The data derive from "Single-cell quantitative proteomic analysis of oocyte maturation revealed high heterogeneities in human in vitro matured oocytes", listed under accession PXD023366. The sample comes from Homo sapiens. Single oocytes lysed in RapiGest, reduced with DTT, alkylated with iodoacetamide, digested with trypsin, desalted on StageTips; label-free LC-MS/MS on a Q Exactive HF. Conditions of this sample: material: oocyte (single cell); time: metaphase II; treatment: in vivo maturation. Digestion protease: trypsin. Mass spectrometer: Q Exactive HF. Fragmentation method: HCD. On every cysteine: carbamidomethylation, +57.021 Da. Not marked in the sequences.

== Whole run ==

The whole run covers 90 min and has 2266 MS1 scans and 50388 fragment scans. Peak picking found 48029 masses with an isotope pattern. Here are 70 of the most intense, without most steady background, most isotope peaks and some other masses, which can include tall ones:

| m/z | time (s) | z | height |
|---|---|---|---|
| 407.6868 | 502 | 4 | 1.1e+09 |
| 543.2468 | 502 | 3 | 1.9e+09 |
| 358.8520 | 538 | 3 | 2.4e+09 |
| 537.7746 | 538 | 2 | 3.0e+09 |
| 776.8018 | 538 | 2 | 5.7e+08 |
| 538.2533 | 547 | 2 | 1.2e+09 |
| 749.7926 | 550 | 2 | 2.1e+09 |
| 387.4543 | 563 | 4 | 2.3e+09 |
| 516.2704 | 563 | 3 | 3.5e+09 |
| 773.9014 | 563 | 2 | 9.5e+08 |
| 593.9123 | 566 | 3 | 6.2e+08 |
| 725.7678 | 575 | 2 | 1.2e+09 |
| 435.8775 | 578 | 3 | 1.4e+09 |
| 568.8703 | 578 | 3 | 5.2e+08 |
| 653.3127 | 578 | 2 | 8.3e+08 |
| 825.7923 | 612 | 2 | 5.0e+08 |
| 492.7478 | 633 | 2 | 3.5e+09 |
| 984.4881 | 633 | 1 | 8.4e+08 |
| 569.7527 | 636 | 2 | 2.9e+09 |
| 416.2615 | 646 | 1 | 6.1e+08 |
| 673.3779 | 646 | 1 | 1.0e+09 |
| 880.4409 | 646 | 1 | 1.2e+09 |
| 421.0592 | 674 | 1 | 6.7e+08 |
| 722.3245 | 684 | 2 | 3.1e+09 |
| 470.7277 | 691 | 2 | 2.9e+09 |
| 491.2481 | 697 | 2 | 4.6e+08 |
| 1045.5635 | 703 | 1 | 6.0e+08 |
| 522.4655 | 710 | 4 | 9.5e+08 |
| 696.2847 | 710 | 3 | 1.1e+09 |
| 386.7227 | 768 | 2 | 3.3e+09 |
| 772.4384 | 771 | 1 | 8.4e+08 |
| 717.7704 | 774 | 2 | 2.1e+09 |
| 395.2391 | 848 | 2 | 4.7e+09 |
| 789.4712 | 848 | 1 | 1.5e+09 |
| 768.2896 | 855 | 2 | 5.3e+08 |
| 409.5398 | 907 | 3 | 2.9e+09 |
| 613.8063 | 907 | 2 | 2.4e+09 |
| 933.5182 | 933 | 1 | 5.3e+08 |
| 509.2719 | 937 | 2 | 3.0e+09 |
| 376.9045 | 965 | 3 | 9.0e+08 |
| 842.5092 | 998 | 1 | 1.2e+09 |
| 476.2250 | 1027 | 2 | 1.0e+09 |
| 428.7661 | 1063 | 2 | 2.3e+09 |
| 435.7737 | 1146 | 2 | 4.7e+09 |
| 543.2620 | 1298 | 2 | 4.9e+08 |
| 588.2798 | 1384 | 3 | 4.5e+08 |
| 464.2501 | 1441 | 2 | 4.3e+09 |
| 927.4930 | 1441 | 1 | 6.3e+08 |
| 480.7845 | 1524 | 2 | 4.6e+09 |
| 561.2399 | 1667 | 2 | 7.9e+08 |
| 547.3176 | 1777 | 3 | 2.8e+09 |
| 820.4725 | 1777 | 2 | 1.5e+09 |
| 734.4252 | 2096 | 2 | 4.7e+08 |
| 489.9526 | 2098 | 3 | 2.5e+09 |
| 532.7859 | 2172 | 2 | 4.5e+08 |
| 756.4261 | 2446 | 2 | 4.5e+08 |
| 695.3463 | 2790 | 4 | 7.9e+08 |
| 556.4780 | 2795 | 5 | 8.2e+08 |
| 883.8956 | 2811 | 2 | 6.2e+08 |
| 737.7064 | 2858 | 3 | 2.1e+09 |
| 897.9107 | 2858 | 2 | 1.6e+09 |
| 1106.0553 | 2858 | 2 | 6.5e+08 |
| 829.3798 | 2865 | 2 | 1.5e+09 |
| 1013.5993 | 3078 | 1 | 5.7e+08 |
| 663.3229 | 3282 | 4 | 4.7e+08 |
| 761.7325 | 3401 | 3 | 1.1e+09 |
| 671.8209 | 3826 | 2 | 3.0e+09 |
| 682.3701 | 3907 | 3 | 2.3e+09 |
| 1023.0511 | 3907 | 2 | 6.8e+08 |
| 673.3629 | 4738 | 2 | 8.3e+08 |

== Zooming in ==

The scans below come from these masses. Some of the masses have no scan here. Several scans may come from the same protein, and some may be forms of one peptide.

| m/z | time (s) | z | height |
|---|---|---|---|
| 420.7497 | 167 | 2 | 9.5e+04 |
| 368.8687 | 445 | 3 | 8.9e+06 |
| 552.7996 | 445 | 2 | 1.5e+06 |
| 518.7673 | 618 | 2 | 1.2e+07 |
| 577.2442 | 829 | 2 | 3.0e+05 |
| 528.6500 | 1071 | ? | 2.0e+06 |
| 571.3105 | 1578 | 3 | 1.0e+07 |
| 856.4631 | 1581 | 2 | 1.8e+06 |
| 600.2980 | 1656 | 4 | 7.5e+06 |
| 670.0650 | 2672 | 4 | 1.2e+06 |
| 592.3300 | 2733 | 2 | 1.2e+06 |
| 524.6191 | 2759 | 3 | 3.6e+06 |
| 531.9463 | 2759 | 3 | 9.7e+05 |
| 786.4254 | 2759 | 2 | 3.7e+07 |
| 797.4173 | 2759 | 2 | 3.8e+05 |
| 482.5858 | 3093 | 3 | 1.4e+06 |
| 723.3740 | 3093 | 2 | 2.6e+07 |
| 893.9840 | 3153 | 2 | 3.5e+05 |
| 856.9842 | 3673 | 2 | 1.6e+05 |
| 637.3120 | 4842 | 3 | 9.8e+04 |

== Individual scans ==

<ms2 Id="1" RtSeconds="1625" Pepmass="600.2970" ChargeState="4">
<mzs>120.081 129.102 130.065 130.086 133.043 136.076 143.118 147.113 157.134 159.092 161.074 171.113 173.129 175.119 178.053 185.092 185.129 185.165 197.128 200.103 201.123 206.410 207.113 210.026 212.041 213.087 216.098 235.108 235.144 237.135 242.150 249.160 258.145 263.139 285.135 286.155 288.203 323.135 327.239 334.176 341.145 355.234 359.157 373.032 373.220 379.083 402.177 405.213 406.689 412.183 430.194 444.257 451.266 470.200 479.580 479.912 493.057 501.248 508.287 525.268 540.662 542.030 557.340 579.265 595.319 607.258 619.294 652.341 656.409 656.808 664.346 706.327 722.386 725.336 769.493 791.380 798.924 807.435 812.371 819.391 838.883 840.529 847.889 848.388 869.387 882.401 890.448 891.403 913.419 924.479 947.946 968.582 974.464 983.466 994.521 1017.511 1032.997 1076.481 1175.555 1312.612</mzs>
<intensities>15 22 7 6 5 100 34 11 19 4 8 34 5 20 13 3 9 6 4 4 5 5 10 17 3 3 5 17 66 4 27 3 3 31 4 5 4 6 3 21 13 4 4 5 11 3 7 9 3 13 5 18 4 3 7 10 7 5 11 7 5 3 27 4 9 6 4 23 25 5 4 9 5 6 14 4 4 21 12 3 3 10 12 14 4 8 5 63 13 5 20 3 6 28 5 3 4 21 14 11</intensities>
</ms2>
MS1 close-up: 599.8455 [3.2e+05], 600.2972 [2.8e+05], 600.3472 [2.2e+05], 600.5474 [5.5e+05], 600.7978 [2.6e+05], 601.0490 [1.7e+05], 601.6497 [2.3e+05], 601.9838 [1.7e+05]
Peak labels: {"133.043": "Imm-C(cam)", "136.076": "Imm-Y", "143.118": "internal AV-CO", "157.134": "internal AI-CO", "171.113": "internal AV", "173.129": "internal IS-CO", "175.119": "y1", "185.129": "internal AI", "201.123": "internal IS", "207.113": "internal YA-CO", "235.108": "internal YA", "235.144": "a2", "237.135": "internal HV", "242.150": "internal AVA", "258.145": "internal ISG", "263.139": "b2", "288.203": "y2", "334.176": "b3", "355.234": "internal AVAI", "405.213": "internal YAVA", "406.689": "y7++", "451.266": "y3", "501.248": "internal HVYT", "508.287": "y4", "595.319": "y5", "652.341": "y6", "656.808": "y11++", "725.336": "y12++", "812.371": "y7", "838.883": "y15-H2O++", "847.889": "y15++", "848.388": "y15++ iso1", "882.401": "y16-H2O++", "891.403": "y16++", "913.419": "y8", "947.946": "y17++", "983.466": "y18++", "1032.997": "y19++", "1076.481": "y9", "1175.555": "y10", "1312.612": "y11"}
Top candidate: VYAVAISGSTHHVYTCGSGYIR [99%]
Protein: Transducin-like enhancer protein 7 (TLE7, A0A1W2PR48)
Apparently also in the isolation window: ETQALVLAPTR (2+), giving b3 359.157, y3 373.220, b4 430.194, y4 444.257, y5 557.340, y6 656.409, y7 769.493, y8 840.529

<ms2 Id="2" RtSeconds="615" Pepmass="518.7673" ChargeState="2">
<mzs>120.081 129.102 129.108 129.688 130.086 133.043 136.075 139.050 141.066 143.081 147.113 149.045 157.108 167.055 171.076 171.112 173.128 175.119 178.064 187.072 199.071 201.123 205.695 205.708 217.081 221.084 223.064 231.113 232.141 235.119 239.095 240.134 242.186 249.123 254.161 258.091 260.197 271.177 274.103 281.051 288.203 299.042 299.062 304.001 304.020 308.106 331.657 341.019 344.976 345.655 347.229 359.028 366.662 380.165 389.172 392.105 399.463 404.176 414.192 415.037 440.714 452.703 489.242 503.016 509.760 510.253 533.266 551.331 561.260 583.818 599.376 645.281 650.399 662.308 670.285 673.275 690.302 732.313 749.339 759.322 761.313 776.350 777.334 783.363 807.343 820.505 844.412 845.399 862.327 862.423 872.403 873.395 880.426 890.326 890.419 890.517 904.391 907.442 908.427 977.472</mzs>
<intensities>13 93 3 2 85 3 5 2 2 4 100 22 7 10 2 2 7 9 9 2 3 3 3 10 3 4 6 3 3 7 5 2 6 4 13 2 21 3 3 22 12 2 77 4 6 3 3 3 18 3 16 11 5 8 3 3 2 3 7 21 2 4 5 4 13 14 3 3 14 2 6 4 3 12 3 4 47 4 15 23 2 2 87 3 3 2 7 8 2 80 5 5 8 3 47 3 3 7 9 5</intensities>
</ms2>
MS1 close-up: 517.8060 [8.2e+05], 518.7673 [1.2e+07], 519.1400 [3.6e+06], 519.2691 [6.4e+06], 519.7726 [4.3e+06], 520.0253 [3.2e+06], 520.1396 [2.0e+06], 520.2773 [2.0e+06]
Peak labels: {"120.081": "Imm-F", "129.102": "y1-H2O", "130.086": "y1-NH3", "133.043": "Imm-C(cam)", "147.113": "y1", "173.128": "internal SL-CO", "199.071": "internal ES-H2O", "201.123": "internal SL", "217.081": "internal ES", "242.186": "y2-H2O", "254.161": "b2", "258.091": "internal PC", "260.197": "y2", "308.106": "internal CF", "345.655": "b5++", "347.229": "y3", "380.165": "b6-H2O++", "389.172": "b6++", "414.192": "b3", "440.714": "y7++", "509.760": "precursor-H2O++", "510.253": "precursor-NH3++", "533.266": "a4", "561.260": "b4", "662.308": "a5", "673.275": "b5-NH3", "690.302": "b5", "749.339": "a6", "759.322": "b6-H2O", "777.334": "b6", "783.363": "y6", "862.423": "a7", "872.403": "b7-H2O", "873.395": "b7-NH3", "880.426": "y7", "890.419": "b7"}
Top candidate: RPCFESLK [99%]
Protein: Afamin (AFM, P43652)

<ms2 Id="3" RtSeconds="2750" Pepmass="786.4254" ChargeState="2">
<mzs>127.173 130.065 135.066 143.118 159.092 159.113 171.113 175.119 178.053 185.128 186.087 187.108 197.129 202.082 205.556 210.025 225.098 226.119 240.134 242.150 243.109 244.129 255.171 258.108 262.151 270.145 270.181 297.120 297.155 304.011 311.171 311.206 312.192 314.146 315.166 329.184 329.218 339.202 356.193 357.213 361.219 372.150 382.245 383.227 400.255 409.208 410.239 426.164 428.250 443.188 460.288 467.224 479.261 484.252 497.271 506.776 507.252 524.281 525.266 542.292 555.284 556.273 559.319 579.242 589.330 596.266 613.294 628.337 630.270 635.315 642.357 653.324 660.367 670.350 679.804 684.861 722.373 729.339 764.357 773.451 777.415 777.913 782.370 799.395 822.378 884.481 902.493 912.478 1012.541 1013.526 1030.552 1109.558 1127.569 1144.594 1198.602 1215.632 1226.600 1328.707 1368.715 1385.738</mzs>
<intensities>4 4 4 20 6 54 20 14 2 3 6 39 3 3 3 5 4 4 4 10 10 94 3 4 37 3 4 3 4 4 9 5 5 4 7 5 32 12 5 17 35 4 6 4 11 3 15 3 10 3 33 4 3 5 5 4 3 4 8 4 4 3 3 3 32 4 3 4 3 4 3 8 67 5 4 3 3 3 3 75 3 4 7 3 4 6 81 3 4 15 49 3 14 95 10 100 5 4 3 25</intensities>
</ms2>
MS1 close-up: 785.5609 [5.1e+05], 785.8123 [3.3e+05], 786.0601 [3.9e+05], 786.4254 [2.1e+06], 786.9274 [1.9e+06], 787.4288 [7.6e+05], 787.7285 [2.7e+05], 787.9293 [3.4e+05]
Peak labels: {"143.118": "internal GL-CO", "159.113": "a2", "171.113": "internal GL", "175.119": "y1", "185.128": "internal LA", "186.087": "internal AN", "187.108": "b2", "226.119": "b3-H2O", "242.150": "internal GLA", "243.109": "internal NQ", "244.129": "b3", "258.108": "internal QE", "262.151": "y2", "270.181": "internal VGL", "314.146": "internal ANQ", "329.218": "a4", "339.202": "b4-H2O", "356.193": "internal GLAN", "357.213": "b4", "361.219": "y3", "372.150": "internal NQE", "400.255": "a5", "410.239": "b5-H2O", "428.250": "b5", "443.188": "internal ANQE", "460.288": "y4", "506.776": "y9-H2O++", "524.281": "b6-H2O", "525.266": "b6-NH3", "542.292": "b6", "589.330": "y5", "642.357": "y6-H2O", "653.324": "b7-NH3", "660.367": "y6", "670.350": "b7", "684.861": "y13-NH3++", "773.451": "y7", "777.415": "precursor-H2O++", "777.913": "precursor-NH3++", "782.370": "b8-NH3", "799.395": "b8", "884.481": "y8-H2O", "902.493": "y8", "912.478": "b9", "1012.541": "y9-H2O", "1013.526": "y9-NH3", "1030.552": "y9", "1127.569": "y10-NH3", "1144.594": "y10", "1198.602": "y11-NH3", "1215.632": "y11", "1328.707": "y12", "1368.715": "y13-NH3", "1385.738": "y13"}
Top candidate: SVGLANQELAEVVSR [99%]
Protein: Arginase-2, mitochondrial (ARG2, P78540)

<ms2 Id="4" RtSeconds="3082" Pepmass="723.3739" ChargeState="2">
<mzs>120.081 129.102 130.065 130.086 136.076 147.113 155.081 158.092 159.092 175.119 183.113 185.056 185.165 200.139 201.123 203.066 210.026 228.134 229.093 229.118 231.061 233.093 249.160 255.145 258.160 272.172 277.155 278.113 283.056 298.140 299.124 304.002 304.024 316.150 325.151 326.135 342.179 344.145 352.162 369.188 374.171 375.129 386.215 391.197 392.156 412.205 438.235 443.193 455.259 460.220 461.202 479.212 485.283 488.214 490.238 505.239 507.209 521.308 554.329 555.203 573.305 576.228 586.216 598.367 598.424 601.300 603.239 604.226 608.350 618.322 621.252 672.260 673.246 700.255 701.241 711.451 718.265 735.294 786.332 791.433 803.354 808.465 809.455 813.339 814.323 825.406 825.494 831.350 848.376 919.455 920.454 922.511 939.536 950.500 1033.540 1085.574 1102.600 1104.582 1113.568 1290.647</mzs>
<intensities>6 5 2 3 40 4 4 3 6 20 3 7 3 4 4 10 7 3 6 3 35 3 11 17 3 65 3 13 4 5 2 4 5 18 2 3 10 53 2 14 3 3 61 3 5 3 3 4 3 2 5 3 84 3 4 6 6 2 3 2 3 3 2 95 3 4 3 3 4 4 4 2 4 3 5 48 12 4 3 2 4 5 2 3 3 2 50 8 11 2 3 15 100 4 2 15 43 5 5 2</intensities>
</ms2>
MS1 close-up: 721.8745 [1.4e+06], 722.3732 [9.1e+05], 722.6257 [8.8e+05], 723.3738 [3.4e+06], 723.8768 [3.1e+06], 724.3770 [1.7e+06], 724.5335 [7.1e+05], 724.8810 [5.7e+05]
Peak labels: {"136.076": "Imm-Y", "158.092": "y1-NH3", "175.119": "y1", "200.139": "internal NL-CO", "201.123": "internal DL-CO", "203.066": "a2", "228.134": "internal NL", "229.093": "internal NN", "229.118": "internal DL", "231.061": "b2", "249.160": "internal LY-CO", "255.145": "y2-NH3", "272.172": "y2", "277.155": "internal LY", "278.113": "internal YN", "316.150": "a3", "326.135": "b3-H2O", "342.179": "internal NNL", "344.145": "b3", "369.188": "y3-NH3", "386.215": "y3", "391.197": "internal LYN", "392.156": "internal YNN", "455.259": "internal NNLI", "479.212": "a4", "485.283": "y4", "505.239": "internal LYNN", "507.209": "b4", "598.367": "y5", "603.239": "b5-H2O", "604.226": "b5-NH3", "608.350": "y10++", "621.252": "b5", "711.451": "y6", "718.265": "b6-NH3", "735.294": "b6", "808.465": "y7-NH3", "825.494": "y7", "831.350": "b7-NH3", "848.376": "b7", "922.511": "y8-NH3", "939.536": "y8", "1085.574": "y9-NH3", "1102.600": "y9"}
Top candidate: DDLYNNLIVNPR [99%]
Protein: Arginase-2, mitochondrial (ARG2, P78540)

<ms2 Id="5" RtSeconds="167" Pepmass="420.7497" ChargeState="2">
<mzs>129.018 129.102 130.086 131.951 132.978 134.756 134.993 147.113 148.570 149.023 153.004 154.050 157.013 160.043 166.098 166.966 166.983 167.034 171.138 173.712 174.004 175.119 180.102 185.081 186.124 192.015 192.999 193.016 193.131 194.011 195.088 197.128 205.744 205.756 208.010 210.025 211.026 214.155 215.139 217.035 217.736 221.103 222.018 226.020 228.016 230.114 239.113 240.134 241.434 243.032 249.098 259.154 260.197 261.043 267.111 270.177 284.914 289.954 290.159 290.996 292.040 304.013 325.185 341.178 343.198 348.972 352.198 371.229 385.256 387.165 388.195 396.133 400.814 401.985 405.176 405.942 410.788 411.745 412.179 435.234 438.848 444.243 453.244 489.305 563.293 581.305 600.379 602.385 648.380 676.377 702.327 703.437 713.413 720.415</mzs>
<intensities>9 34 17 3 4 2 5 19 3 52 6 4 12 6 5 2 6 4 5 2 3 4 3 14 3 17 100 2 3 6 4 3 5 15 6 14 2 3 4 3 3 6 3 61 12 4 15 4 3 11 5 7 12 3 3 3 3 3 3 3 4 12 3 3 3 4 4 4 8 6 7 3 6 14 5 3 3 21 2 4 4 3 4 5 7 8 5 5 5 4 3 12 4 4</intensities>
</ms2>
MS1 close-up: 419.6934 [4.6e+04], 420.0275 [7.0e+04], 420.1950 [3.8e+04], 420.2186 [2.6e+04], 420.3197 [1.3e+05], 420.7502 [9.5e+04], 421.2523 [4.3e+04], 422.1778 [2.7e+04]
Peak labels: {"129.102": "y1-H2O", "130.086": "y1-NH3", "147.113": "y1", "221.103": "b2-H2O", "239.113": "b2", "260.197": "y2", "352.198": "b3", "371.229": "y3-NH3", "411.745": "precursor-H2O++", "435.234": "b4-H2O", "453.244": "b4", "489.305": "y4", "563.293": "b5-H2O", "581.305": "b5", "602.385": "y5", "676.377": "b6-H2O", "703.437": "y6"}
Top candidate: HTLTQIK [99%]
Protein: T-complex protein 1 subunit zeta (CCT6A, P40227)

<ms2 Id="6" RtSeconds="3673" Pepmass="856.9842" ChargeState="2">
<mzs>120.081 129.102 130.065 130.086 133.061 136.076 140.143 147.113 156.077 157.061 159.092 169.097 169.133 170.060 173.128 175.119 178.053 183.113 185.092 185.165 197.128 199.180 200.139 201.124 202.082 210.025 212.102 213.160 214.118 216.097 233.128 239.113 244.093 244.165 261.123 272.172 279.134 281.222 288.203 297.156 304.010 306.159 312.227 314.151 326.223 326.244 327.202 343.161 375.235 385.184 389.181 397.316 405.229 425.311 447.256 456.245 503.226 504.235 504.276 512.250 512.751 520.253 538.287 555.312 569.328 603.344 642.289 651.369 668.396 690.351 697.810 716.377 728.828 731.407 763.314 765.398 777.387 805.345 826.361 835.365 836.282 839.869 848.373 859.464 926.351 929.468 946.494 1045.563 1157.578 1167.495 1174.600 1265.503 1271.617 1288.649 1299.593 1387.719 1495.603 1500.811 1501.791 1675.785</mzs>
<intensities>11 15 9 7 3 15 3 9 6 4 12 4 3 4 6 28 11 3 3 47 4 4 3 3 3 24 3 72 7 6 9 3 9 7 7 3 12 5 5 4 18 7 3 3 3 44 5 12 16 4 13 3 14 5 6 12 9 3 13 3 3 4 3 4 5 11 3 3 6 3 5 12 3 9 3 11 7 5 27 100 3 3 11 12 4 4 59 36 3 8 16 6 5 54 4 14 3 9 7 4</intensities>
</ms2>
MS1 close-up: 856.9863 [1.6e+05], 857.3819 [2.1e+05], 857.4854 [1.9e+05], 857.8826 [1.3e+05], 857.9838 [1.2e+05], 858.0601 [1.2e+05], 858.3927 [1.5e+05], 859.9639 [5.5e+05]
Peak labels: {"173.128": "internal SL-CO", "175.119": "y1", "183.113": "internal SL-H2O", "185.165": "a2", "201.124": "internal SL", "213.160": "b2", "214.118": "internal VN", "216.097": "internal SQ", "244.093": "internal NE", "288.203": "y2", "312.227": "internal VLV", "326.244": "b3", "327.202": "internal LVN", "343.161": "internal VNE", "375.235": "y3", "397.316": "a4", "425.311": "b4", "456.245": "internal LVNE", "504.276": "y4", "603.344": "y5", "651.369": "b6-NH3", "668.396": "b6", "731.407": "y6", "859.464": "y7", "929.468": "y8-NH3", "946.494": "y8", "1045.563": "y9", "1157.578": "y10-NH3", "1174.600": "y10", "1271.617": "y11-NH3", "1288.649": "y11", "1387.719": "y12", "1500.811": "y13"}
Top candidate: LVLVNEVSQQVESLR [99%]
Protein: Small RNA 2'-O-methyltransferase (HENMT1, Q5T8I9)

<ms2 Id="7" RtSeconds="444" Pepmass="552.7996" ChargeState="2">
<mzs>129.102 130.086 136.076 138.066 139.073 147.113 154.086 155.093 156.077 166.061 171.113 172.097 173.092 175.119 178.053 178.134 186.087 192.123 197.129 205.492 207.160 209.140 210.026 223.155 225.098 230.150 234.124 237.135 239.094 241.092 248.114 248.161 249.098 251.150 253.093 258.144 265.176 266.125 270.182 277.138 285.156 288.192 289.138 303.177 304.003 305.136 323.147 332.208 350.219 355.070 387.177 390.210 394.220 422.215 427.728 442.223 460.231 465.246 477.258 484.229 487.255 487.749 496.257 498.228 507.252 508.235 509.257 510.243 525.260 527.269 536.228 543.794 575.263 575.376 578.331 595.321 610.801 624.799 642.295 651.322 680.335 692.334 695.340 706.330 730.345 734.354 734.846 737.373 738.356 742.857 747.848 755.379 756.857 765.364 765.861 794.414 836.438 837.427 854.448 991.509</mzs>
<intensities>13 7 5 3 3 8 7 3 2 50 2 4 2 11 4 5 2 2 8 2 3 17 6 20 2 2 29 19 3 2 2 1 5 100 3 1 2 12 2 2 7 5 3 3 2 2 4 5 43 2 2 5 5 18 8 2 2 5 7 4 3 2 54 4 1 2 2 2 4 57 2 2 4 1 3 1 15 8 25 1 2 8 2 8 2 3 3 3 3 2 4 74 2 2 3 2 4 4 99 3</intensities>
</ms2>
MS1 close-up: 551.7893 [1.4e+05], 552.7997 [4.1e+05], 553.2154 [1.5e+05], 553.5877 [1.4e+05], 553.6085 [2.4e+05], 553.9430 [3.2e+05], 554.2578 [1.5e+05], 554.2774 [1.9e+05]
Peak labels: {"175.119": "y1", "209.140": "internal HV-CO", "223.155": "a2", "225.098": "internal HS", "237.135": "internal HV", "251.150": "b2", "253.093": "internal DH", "303.177": "y3", "332.208": "b3-H2O", "350.219": "b3", "390.210": "y4", "427.728": "y8++", "465.246": "internal HVID", "487.255": "y9-H2O++", "487.749": "y9-NH3++", "496.257": "y9++", "509.257": "y5-H2O", "510.243": "y5-NH3", "527.269": "y5", "543.794": "precursor-H2O++", "578.331": "b5", "642.295": "y6", "737.373": "y7-H2O", "738.356": "y7-NH3", "755.379": "y7", "836.438": "y8-H2O", "837.427": "y8-NH3", "854.448": "y8", "991.509": "y9"}
Top candidate: IHVIDHSGAR [99%]
Protein: Tubulin-folding cofactor B (TBCB, Q99426)

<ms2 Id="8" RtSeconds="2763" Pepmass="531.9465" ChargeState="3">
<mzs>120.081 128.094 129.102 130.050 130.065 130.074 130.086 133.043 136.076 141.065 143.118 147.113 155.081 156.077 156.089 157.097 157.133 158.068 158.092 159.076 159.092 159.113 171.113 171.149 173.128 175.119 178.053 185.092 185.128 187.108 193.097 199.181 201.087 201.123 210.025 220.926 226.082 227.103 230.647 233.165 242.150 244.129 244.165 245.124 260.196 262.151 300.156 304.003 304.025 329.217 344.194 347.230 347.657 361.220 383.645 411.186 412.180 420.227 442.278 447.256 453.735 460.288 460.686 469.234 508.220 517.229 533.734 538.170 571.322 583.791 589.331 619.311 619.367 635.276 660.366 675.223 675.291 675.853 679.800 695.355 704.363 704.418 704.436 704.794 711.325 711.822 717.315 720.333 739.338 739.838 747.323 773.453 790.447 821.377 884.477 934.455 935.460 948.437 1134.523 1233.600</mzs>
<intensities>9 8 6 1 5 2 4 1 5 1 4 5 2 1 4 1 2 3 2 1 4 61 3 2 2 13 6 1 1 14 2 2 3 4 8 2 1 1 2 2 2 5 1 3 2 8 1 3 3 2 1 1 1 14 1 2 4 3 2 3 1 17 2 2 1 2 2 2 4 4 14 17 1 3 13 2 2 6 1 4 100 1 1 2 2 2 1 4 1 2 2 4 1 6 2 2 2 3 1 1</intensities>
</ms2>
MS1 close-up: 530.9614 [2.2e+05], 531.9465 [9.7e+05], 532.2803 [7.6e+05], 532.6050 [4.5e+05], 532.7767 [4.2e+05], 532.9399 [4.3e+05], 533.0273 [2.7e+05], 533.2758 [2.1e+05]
Against scan 3, the neutral mass is about 21.98 Da heavier. Shared peaks include scan 3's b3, y1, y2, y3, y4, y5, y6 and y7. Shifted by that mass: scan 3's b8 to 821.377, b9 to 934.455.
Peak labels: {"129.102": "internal VG-CO", "143.118": "internal GL-CO", "157.097": "internal VG", "157.133": "internal LA-CO", "158.092": "y1-NH3", "159.113": "a2", "171.113": "internal GL", "175.119": "y1", "185.128": "internal LA", "187.108": "b2", "201.087": "internal AE", "230.647": "y4++", "242.150": "internal GLA", "244.129": "b3", "245.124": "y2-NH3", "262.151": "y2", "300.156": "internal AEV", "344.194": "y3-NH3", "361.220": "y3", "442.278": "y4-H2O", "453.735": "y8-H2O++", "460.288": "y4", "571.322": "y5-H2O", "583.791": "y10++", "589.331": "y5", "619.311": "y11++", "660.366": "y6", "675.853": "y12++", "695.355": "y13-H2O++", "704.363": "y13++", "773.453": "y7", "821.377": "b8", "934.455": "b9", "935.460": "b9 iso1", "1233.600": "b12"}
Top candidate: SVGLANQELAEVVSR plus a sodium ion in place of a proton (+21.982 Da), site not determined [90%]
Protein: Arginase-2, mitochondrial (ARG2, P78540)

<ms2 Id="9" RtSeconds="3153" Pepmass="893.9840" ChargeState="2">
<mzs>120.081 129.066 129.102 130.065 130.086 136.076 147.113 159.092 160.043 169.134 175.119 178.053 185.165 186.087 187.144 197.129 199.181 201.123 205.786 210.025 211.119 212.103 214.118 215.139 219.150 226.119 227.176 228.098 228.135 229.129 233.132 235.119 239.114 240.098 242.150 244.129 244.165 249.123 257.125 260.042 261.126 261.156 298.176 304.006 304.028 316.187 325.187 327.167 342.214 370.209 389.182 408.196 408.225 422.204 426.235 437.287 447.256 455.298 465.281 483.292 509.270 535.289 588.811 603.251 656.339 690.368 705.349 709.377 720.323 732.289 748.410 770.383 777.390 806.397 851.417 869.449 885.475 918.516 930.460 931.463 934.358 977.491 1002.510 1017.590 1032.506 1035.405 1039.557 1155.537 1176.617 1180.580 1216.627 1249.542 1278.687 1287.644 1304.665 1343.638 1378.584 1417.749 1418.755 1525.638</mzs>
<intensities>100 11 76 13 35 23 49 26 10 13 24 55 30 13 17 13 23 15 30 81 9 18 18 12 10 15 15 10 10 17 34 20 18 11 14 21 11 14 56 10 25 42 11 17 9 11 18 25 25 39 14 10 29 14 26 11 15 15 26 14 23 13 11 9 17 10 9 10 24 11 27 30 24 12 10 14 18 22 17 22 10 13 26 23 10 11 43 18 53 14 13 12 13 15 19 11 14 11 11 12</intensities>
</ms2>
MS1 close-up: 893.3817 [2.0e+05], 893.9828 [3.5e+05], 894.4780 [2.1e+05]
Peak labels: {"120.081": "Imm-F", "129.066": "b2", "129.102": "y1-H2O", "130.086": "y1-NH3", "147.113": "y1", "186.087": "b3", "229.129": "a4", "239.114": "b4-H2O", "242.150": "internal GAL", "244.129": "y2-NH3", "257.125": "b4", "261.156": "y2", "342.214": "a5", "370.209": "b5", "408.225": "y3", "455.298": "a6", "465.281": "b6-H2O", "483.292": "b6", "509.270": "y4", "588.811": "y10++", "656.339": "y5", "709.377": "y12++", "748.410": "b8", "770.383": "y6", "869.449": "y7", "885.475": "precursor-NH3++", "918.516": "b10", "1017.590": "b11", "1039.557": "y9", "1176.617": "y10", "1278.687": "b13", "1287.644": "y11-NH3", "1304.665": "y11", "1417.749": "y12", "1418.755": "y12 iso1"}
Top candidate: GAGALLQHGLVNFTFNK [99%]
Protein: Serine--tRNA ligase, mitochondrial (SARS2, Q9NP81)

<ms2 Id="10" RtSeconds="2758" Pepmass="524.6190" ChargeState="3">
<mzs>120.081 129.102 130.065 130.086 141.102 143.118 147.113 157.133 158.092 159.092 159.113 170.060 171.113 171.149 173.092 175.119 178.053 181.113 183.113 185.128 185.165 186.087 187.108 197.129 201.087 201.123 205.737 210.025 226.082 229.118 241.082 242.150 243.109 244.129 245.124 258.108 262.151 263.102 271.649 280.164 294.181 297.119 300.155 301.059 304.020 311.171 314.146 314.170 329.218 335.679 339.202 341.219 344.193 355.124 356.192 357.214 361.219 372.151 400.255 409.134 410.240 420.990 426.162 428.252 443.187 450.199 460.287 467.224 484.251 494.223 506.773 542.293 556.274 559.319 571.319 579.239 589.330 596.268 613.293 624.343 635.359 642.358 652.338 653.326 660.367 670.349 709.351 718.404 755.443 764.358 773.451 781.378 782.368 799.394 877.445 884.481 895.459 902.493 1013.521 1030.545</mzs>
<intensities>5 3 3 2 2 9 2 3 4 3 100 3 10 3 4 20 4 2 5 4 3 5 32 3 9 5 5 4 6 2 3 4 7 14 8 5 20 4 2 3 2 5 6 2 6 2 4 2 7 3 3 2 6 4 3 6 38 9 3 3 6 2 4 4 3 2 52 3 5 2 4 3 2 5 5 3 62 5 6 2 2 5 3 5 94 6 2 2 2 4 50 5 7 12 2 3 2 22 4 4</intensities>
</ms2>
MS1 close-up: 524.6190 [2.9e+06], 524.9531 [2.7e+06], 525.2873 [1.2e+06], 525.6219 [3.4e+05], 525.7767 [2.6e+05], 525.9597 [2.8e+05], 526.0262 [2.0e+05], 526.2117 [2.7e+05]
Same neutral mass as scan 3, in a different charge state and at about the same time. The peaks in common include that scan's y2, y3, y4, y5, y6, y7, y8 and y9.
Peak labels: {"143.118": "internal GL-CO", "157.133": "internal LA-CO", "158.092": "y1-NH3", "159.113": "a2", "171.113": "internal GL", "173.092": "internal AE-CO", "175.119": "y1", "181.113": "y3++", "185.128": "internal LA", "186.087": "internal AN", "187.108": "b2", "201.087": "internal AE", "201.123": "internal EV-CO", "229.118": "internal EV", "242.150": "internal GLA", "243.109": "internal NQ", "244.129": "b3", "245.124": "y2-NH3", "258.108": "internal QE", "262.151": "y2", "300.155": "internal AEV", "314.146": "internal ANQ", "314.170": "internal ELA", "329.218": "a4", "339.202": "b4-H2O", "341.219": "internal VGLA", "344.193": "y3-NH3", "356.192": "internal GLAN", "357.214": "b4", "361.219": "y3", "372.151": "internal NQE", "400.255": "a5", "410.240": "b5-H2O", "428.252": "b5", "443.187": "internal ANQE", "460.287": "y4", "506.773": "y9-H2O++", "542.293": "b6", "571.319": "y5-H2O", "589.330": "y5", "642.358": "y6-H2O", "652.338": "b7-H2O", "653.326": "b7-NH3", "660.367": "y6", "670.349": "b7", "755.443": "y7-H2O", "773.451": "y7", "781.378": "b8-H2O", "782.368": "b8-NH3", "799.394": "b8", "884.481": "y8-H2O", "895.459": "b9-NH3", "902.493": "y8", "1013.521": "y9-NH3", "1030.545": "y9"}
Top candidate: SVGLANQELAEVVSR [99%]
Protein: Arginase-2, mitochondrial (ARG2, P78540)

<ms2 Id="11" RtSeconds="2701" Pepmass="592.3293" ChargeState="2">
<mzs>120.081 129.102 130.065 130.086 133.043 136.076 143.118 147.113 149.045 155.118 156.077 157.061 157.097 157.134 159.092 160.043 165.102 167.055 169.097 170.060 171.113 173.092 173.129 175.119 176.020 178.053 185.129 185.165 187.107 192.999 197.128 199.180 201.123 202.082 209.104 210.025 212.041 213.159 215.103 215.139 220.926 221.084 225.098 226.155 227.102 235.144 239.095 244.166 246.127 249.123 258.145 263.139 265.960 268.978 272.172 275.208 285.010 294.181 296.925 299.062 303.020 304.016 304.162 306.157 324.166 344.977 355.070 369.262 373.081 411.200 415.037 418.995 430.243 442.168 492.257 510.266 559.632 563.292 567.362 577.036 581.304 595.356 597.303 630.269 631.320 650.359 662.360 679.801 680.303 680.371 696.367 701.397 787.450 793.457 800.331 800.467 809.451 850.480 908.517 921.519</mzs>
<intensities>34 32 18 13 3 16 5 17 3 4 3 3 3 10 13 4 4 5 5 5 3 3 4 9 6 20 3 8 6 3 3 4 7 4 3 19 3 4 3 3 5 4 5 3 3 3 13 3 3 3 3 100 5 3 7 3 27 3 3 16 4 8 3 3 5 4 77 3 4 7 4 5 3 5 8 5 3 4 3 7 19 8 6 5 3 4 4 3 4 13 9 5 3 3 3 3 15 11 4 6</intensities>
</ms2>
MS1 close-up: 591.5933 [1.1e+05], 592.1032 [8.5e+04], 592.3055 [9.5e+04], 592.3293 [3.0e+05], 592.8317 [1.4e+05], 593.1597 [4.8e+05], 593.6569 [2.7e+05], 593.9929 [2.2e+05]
Peak labels: {"120.081": "Imm-F", "169.097": "b2-H2O", "187.107": "b2", "258.145": "internal SVA", "263.139": "y2", "306.157": "b3-H2O", "324.166": "b3", "411.200": "b4", "492.257": "b5-H2O", "510.266": "b5", "563.292": "b6-H2O", "581.304": "b6", "662.360": "b7-H2O", "680.371": "b7", "793.457": "b8", "850.480": "b9", "921.519": "b10"}
Top candidate: SVHSVAVIGAPF [99%]
Protein: Arginase-2, mitochondrial (ARG2, P78540)

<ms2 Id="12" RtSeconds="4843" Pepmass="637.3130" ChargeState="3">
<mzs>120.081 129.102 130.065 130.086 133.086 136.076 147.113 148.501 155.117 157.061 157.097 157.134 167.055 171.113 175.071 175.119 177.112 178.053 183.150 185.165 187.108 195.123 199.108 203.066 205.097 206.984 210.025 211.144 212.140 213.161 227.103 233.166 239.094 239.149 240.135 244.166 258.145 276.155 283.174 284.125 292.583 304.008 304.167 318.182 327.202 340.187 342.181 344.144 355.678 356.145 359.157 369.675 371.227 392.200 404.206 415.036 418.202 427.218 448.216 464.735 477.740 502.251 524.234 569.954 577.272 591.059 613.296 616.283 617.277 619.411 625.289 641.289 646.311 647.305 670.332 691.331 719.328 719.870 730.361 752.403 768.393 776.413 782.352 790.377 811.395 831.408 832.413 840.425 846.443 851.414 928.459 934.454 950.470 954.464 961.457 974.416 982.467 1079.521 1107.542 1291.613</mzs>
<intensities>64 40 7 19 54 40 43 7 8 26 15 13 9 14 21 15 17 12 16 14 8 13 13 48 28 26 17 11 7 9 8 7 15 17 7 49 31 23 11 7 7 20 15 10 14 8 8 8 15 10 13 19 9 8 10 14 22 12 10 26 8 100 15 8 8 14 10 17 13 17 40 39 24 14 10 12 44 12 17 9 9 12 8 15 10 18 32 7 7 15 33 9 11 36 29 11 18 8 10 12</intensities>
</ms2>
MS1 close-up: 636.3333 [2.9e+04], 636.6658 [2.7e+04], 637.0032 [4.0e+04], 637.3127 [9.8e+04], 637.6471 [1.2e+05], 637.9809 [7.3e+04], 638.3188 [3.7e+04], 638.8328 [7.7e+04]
Peak labels: none made
Top candidate: no confident match

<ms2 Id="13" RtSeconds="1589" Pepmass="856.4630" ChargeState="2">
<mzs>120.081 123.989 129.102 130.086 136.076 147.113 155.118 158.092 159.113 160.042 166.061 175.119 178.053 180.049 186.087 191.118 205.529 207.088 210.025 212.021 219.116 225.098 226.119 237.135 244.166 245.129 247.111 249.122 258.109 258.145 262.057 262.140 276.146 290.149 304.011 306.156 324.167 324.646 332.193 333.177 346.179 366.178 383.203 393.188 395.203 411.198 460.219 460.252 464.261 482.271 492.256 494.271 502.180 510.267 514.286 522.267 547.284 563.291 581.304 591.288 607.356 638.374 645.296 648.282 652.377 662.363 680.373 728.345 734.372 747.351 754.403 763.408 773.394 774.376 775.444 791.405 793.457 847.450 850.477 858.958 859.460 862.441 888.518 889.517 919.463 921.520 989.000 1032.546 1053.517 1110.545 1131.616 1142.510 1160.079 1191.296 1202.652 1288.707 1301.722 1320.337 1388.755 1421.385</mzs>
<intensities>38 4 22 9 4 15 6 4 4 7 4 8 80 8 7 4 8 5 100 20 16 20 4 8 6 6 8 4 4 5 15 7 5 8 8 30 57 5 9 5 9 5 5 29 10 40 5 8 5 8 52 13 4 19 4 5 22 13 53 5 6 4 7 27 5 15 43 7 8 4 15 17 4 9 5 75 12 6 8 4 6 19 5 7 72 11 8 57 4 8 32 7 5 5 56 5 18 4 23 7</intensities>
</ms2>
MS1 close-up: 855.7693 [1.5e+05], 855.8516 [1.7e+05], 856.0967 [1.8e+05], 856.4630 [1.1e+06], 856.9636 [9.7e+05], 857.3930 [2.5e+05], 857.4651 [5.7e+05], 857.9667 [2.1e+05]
Against scan 11, this peptide measures about 528.27 Da heavier. Recurring here: that scan's b3, b4, b5, b6, b7, b8, b9 and b10. Shifted by that mass: that scan's y2 to 791.405 (y7 here).
Peak labels: {"120.081": "Imm-F", "129.102": "y1-H2O", "130.086": "y1-NH3", "147.113": "y1", "158.092": "internal QG-CO", "159.113": "a2", "186.087": "internal QG", "207.088": "internal HS-H2O", "225.098": "internal HS", "226.119": "internal GAP", "237.135": "internal VH", "245.129": "internal PF", "258.145": "y2-NH3", "306.156": "b3-H2O", "324.167": "b3", "332.193": "y3", "383.203": "a4", "393.188": "b4-H2O", "395.203": "internal HSVA", "411.198": "b4", "460.219": "internal PFSQ", "460.252": "y4", "482.271": "a5", "492.256": "b5-H2O", "510.267": "b5", "547.284": "y5", "563.291": "b6-H2O", "581.304": "b6", "645.296": "internal PFSQGQ", "652.377": "a7", "662.363": "b7-H2O", "680.373": "b7", "754.403": "y15-H2O++", "763.408": "y15++", "773.394": "y7-H2O", "774.376": "y7-NH3", "775.444": "b8-H2O", "791.405": "y7", "793.457": "b8", "847.450": "precursor-H2O++", "850.477": "b9", "862.441": "y8", "919.463": "y9", "921.520": "b10", "1032.546": "y10", "1131.616": "y11", "1202.652": "y12", "1301.722": "y13", "1388.755": "y14"}
Top candidate: SVHSVAVIGAPFSQGQK [99%]
Protein: Arginase-2, mitochondrial (ARG2, P78540)

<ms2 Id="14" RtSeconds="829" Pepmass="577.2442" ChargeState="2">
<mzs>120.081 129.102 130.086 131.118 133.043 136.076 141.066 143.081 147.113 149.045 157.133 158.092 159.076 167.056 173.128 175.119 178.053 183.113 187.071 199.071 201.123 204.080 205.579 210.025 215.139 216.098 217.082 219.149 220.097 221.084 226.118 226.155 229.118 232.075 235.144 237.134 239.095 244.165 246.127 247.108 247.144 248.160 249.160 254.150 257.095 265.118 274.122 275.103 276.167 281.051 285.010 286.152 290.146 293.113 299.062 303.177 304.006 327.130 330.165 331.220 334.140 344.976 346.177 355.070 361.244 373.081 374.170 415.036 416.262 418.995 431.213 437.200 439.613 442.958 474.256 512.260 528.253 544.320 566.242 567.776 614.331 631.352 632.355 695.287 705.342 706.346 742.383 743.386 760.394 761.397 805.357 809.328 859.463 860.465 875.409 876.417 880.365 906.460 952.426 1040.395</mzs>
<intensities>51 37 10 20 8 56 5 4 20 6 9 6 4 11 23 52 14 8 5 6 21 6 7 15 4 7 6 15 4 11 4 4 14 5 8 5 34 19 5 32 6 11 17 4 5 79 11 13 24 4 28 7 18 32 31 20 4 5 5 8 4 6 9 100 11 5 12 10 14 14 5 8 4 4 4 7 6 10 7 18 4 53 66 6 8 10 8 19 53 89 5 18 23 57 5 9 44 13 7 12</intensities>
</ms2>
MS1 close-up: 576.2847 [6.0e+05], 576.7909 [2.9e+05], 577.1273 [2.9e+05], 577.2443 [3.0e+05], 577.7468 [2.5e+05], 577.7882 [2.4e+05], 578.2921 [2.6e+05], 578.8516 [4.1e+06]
Peak labels: {"133.043": "Imm-C(cam)", "158.092": "y1-NH3", "175.119": "y1", "246.127": "a2", "274.122": "b2", "437.200": "y3", "566.242": "y4", "695.287": "y5", "809.328": "y6", "880.365": "y7", "1040.395": "y8"}
Top candidate: LCANEEMMR [90%]
Protein: Small RNA 2'-O-methyltransferase (HENMT1, Q5T8I9)

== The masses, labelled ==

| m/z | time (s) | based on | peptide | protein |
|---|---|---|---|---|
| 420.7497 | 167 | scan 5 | HTLTQIK | CCT6A |
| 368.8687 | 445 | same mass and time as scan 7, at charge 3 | IHVIDHSGAR | TBCB |
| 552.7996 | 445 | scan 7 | IHVIDHSGAR | TBCB |
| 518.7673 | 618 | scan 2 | RPCFESLK | AFM |
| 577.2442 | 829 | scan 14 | LCANEEMMR | HENMT1 |
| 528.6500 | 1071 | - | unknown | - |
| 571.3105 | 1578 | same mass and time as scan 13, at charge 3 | SVHSVAVIGAPFSQGQK | ARG2 |
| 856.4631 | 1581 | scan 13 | SVHSVAVIGAPFSQGQK | ARG2 |
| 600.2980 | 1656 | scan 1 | VYAVAISGSTHHVYTCGSGYIR | TLE7 |
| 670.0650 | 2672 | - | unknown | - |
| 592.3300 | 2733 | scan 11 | SVHSVAVIGAPF | ARG2 |
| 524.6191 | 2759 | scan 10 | SVGLANQELAEVVSR | ARG2 |
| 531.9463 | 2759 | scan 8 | SVGLANQELAEVVSR + a sodium ion in place of a proton (+21.982 Da) (site open) | ARG2 |
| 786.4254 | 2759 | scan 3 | SVGLANQELAEVVSR | ARG2 |
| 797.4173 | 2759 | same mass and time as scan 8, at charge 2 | SVGLANQELAEVVSR plus a sodium ion in place of a proton (+21.982 Da), site not determined | ARG2 |
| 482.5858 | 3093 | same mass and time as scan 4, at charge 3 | DDLYNNLIVNPR | ARG2 |
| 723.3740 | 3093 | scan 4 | DDLYNNLIVNPR | ARG2 |
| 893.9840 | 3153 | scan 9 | GAGALLQHGLVNFTFNK | SARS2 |
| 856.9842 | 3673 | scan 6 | LVLVNEVSQQVESLR | HENMT1 |
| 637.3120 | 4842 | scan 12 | unknown | - |

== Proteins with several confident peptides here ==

- Scans 3, 4, 8, 10, 11 and 13: 4 peptides of Arginase-2, mitochondrial (ARG2, P78540). These scans cover residues 22-38 and 79-105 of its 354 residues.
- Scans 6 and 14: 2 peptides of Small RNA 2'-O-methyltransferase (HENMT1, Q5T8I9). These scans cover residues 269-283 and 355-363 of its 393 residues.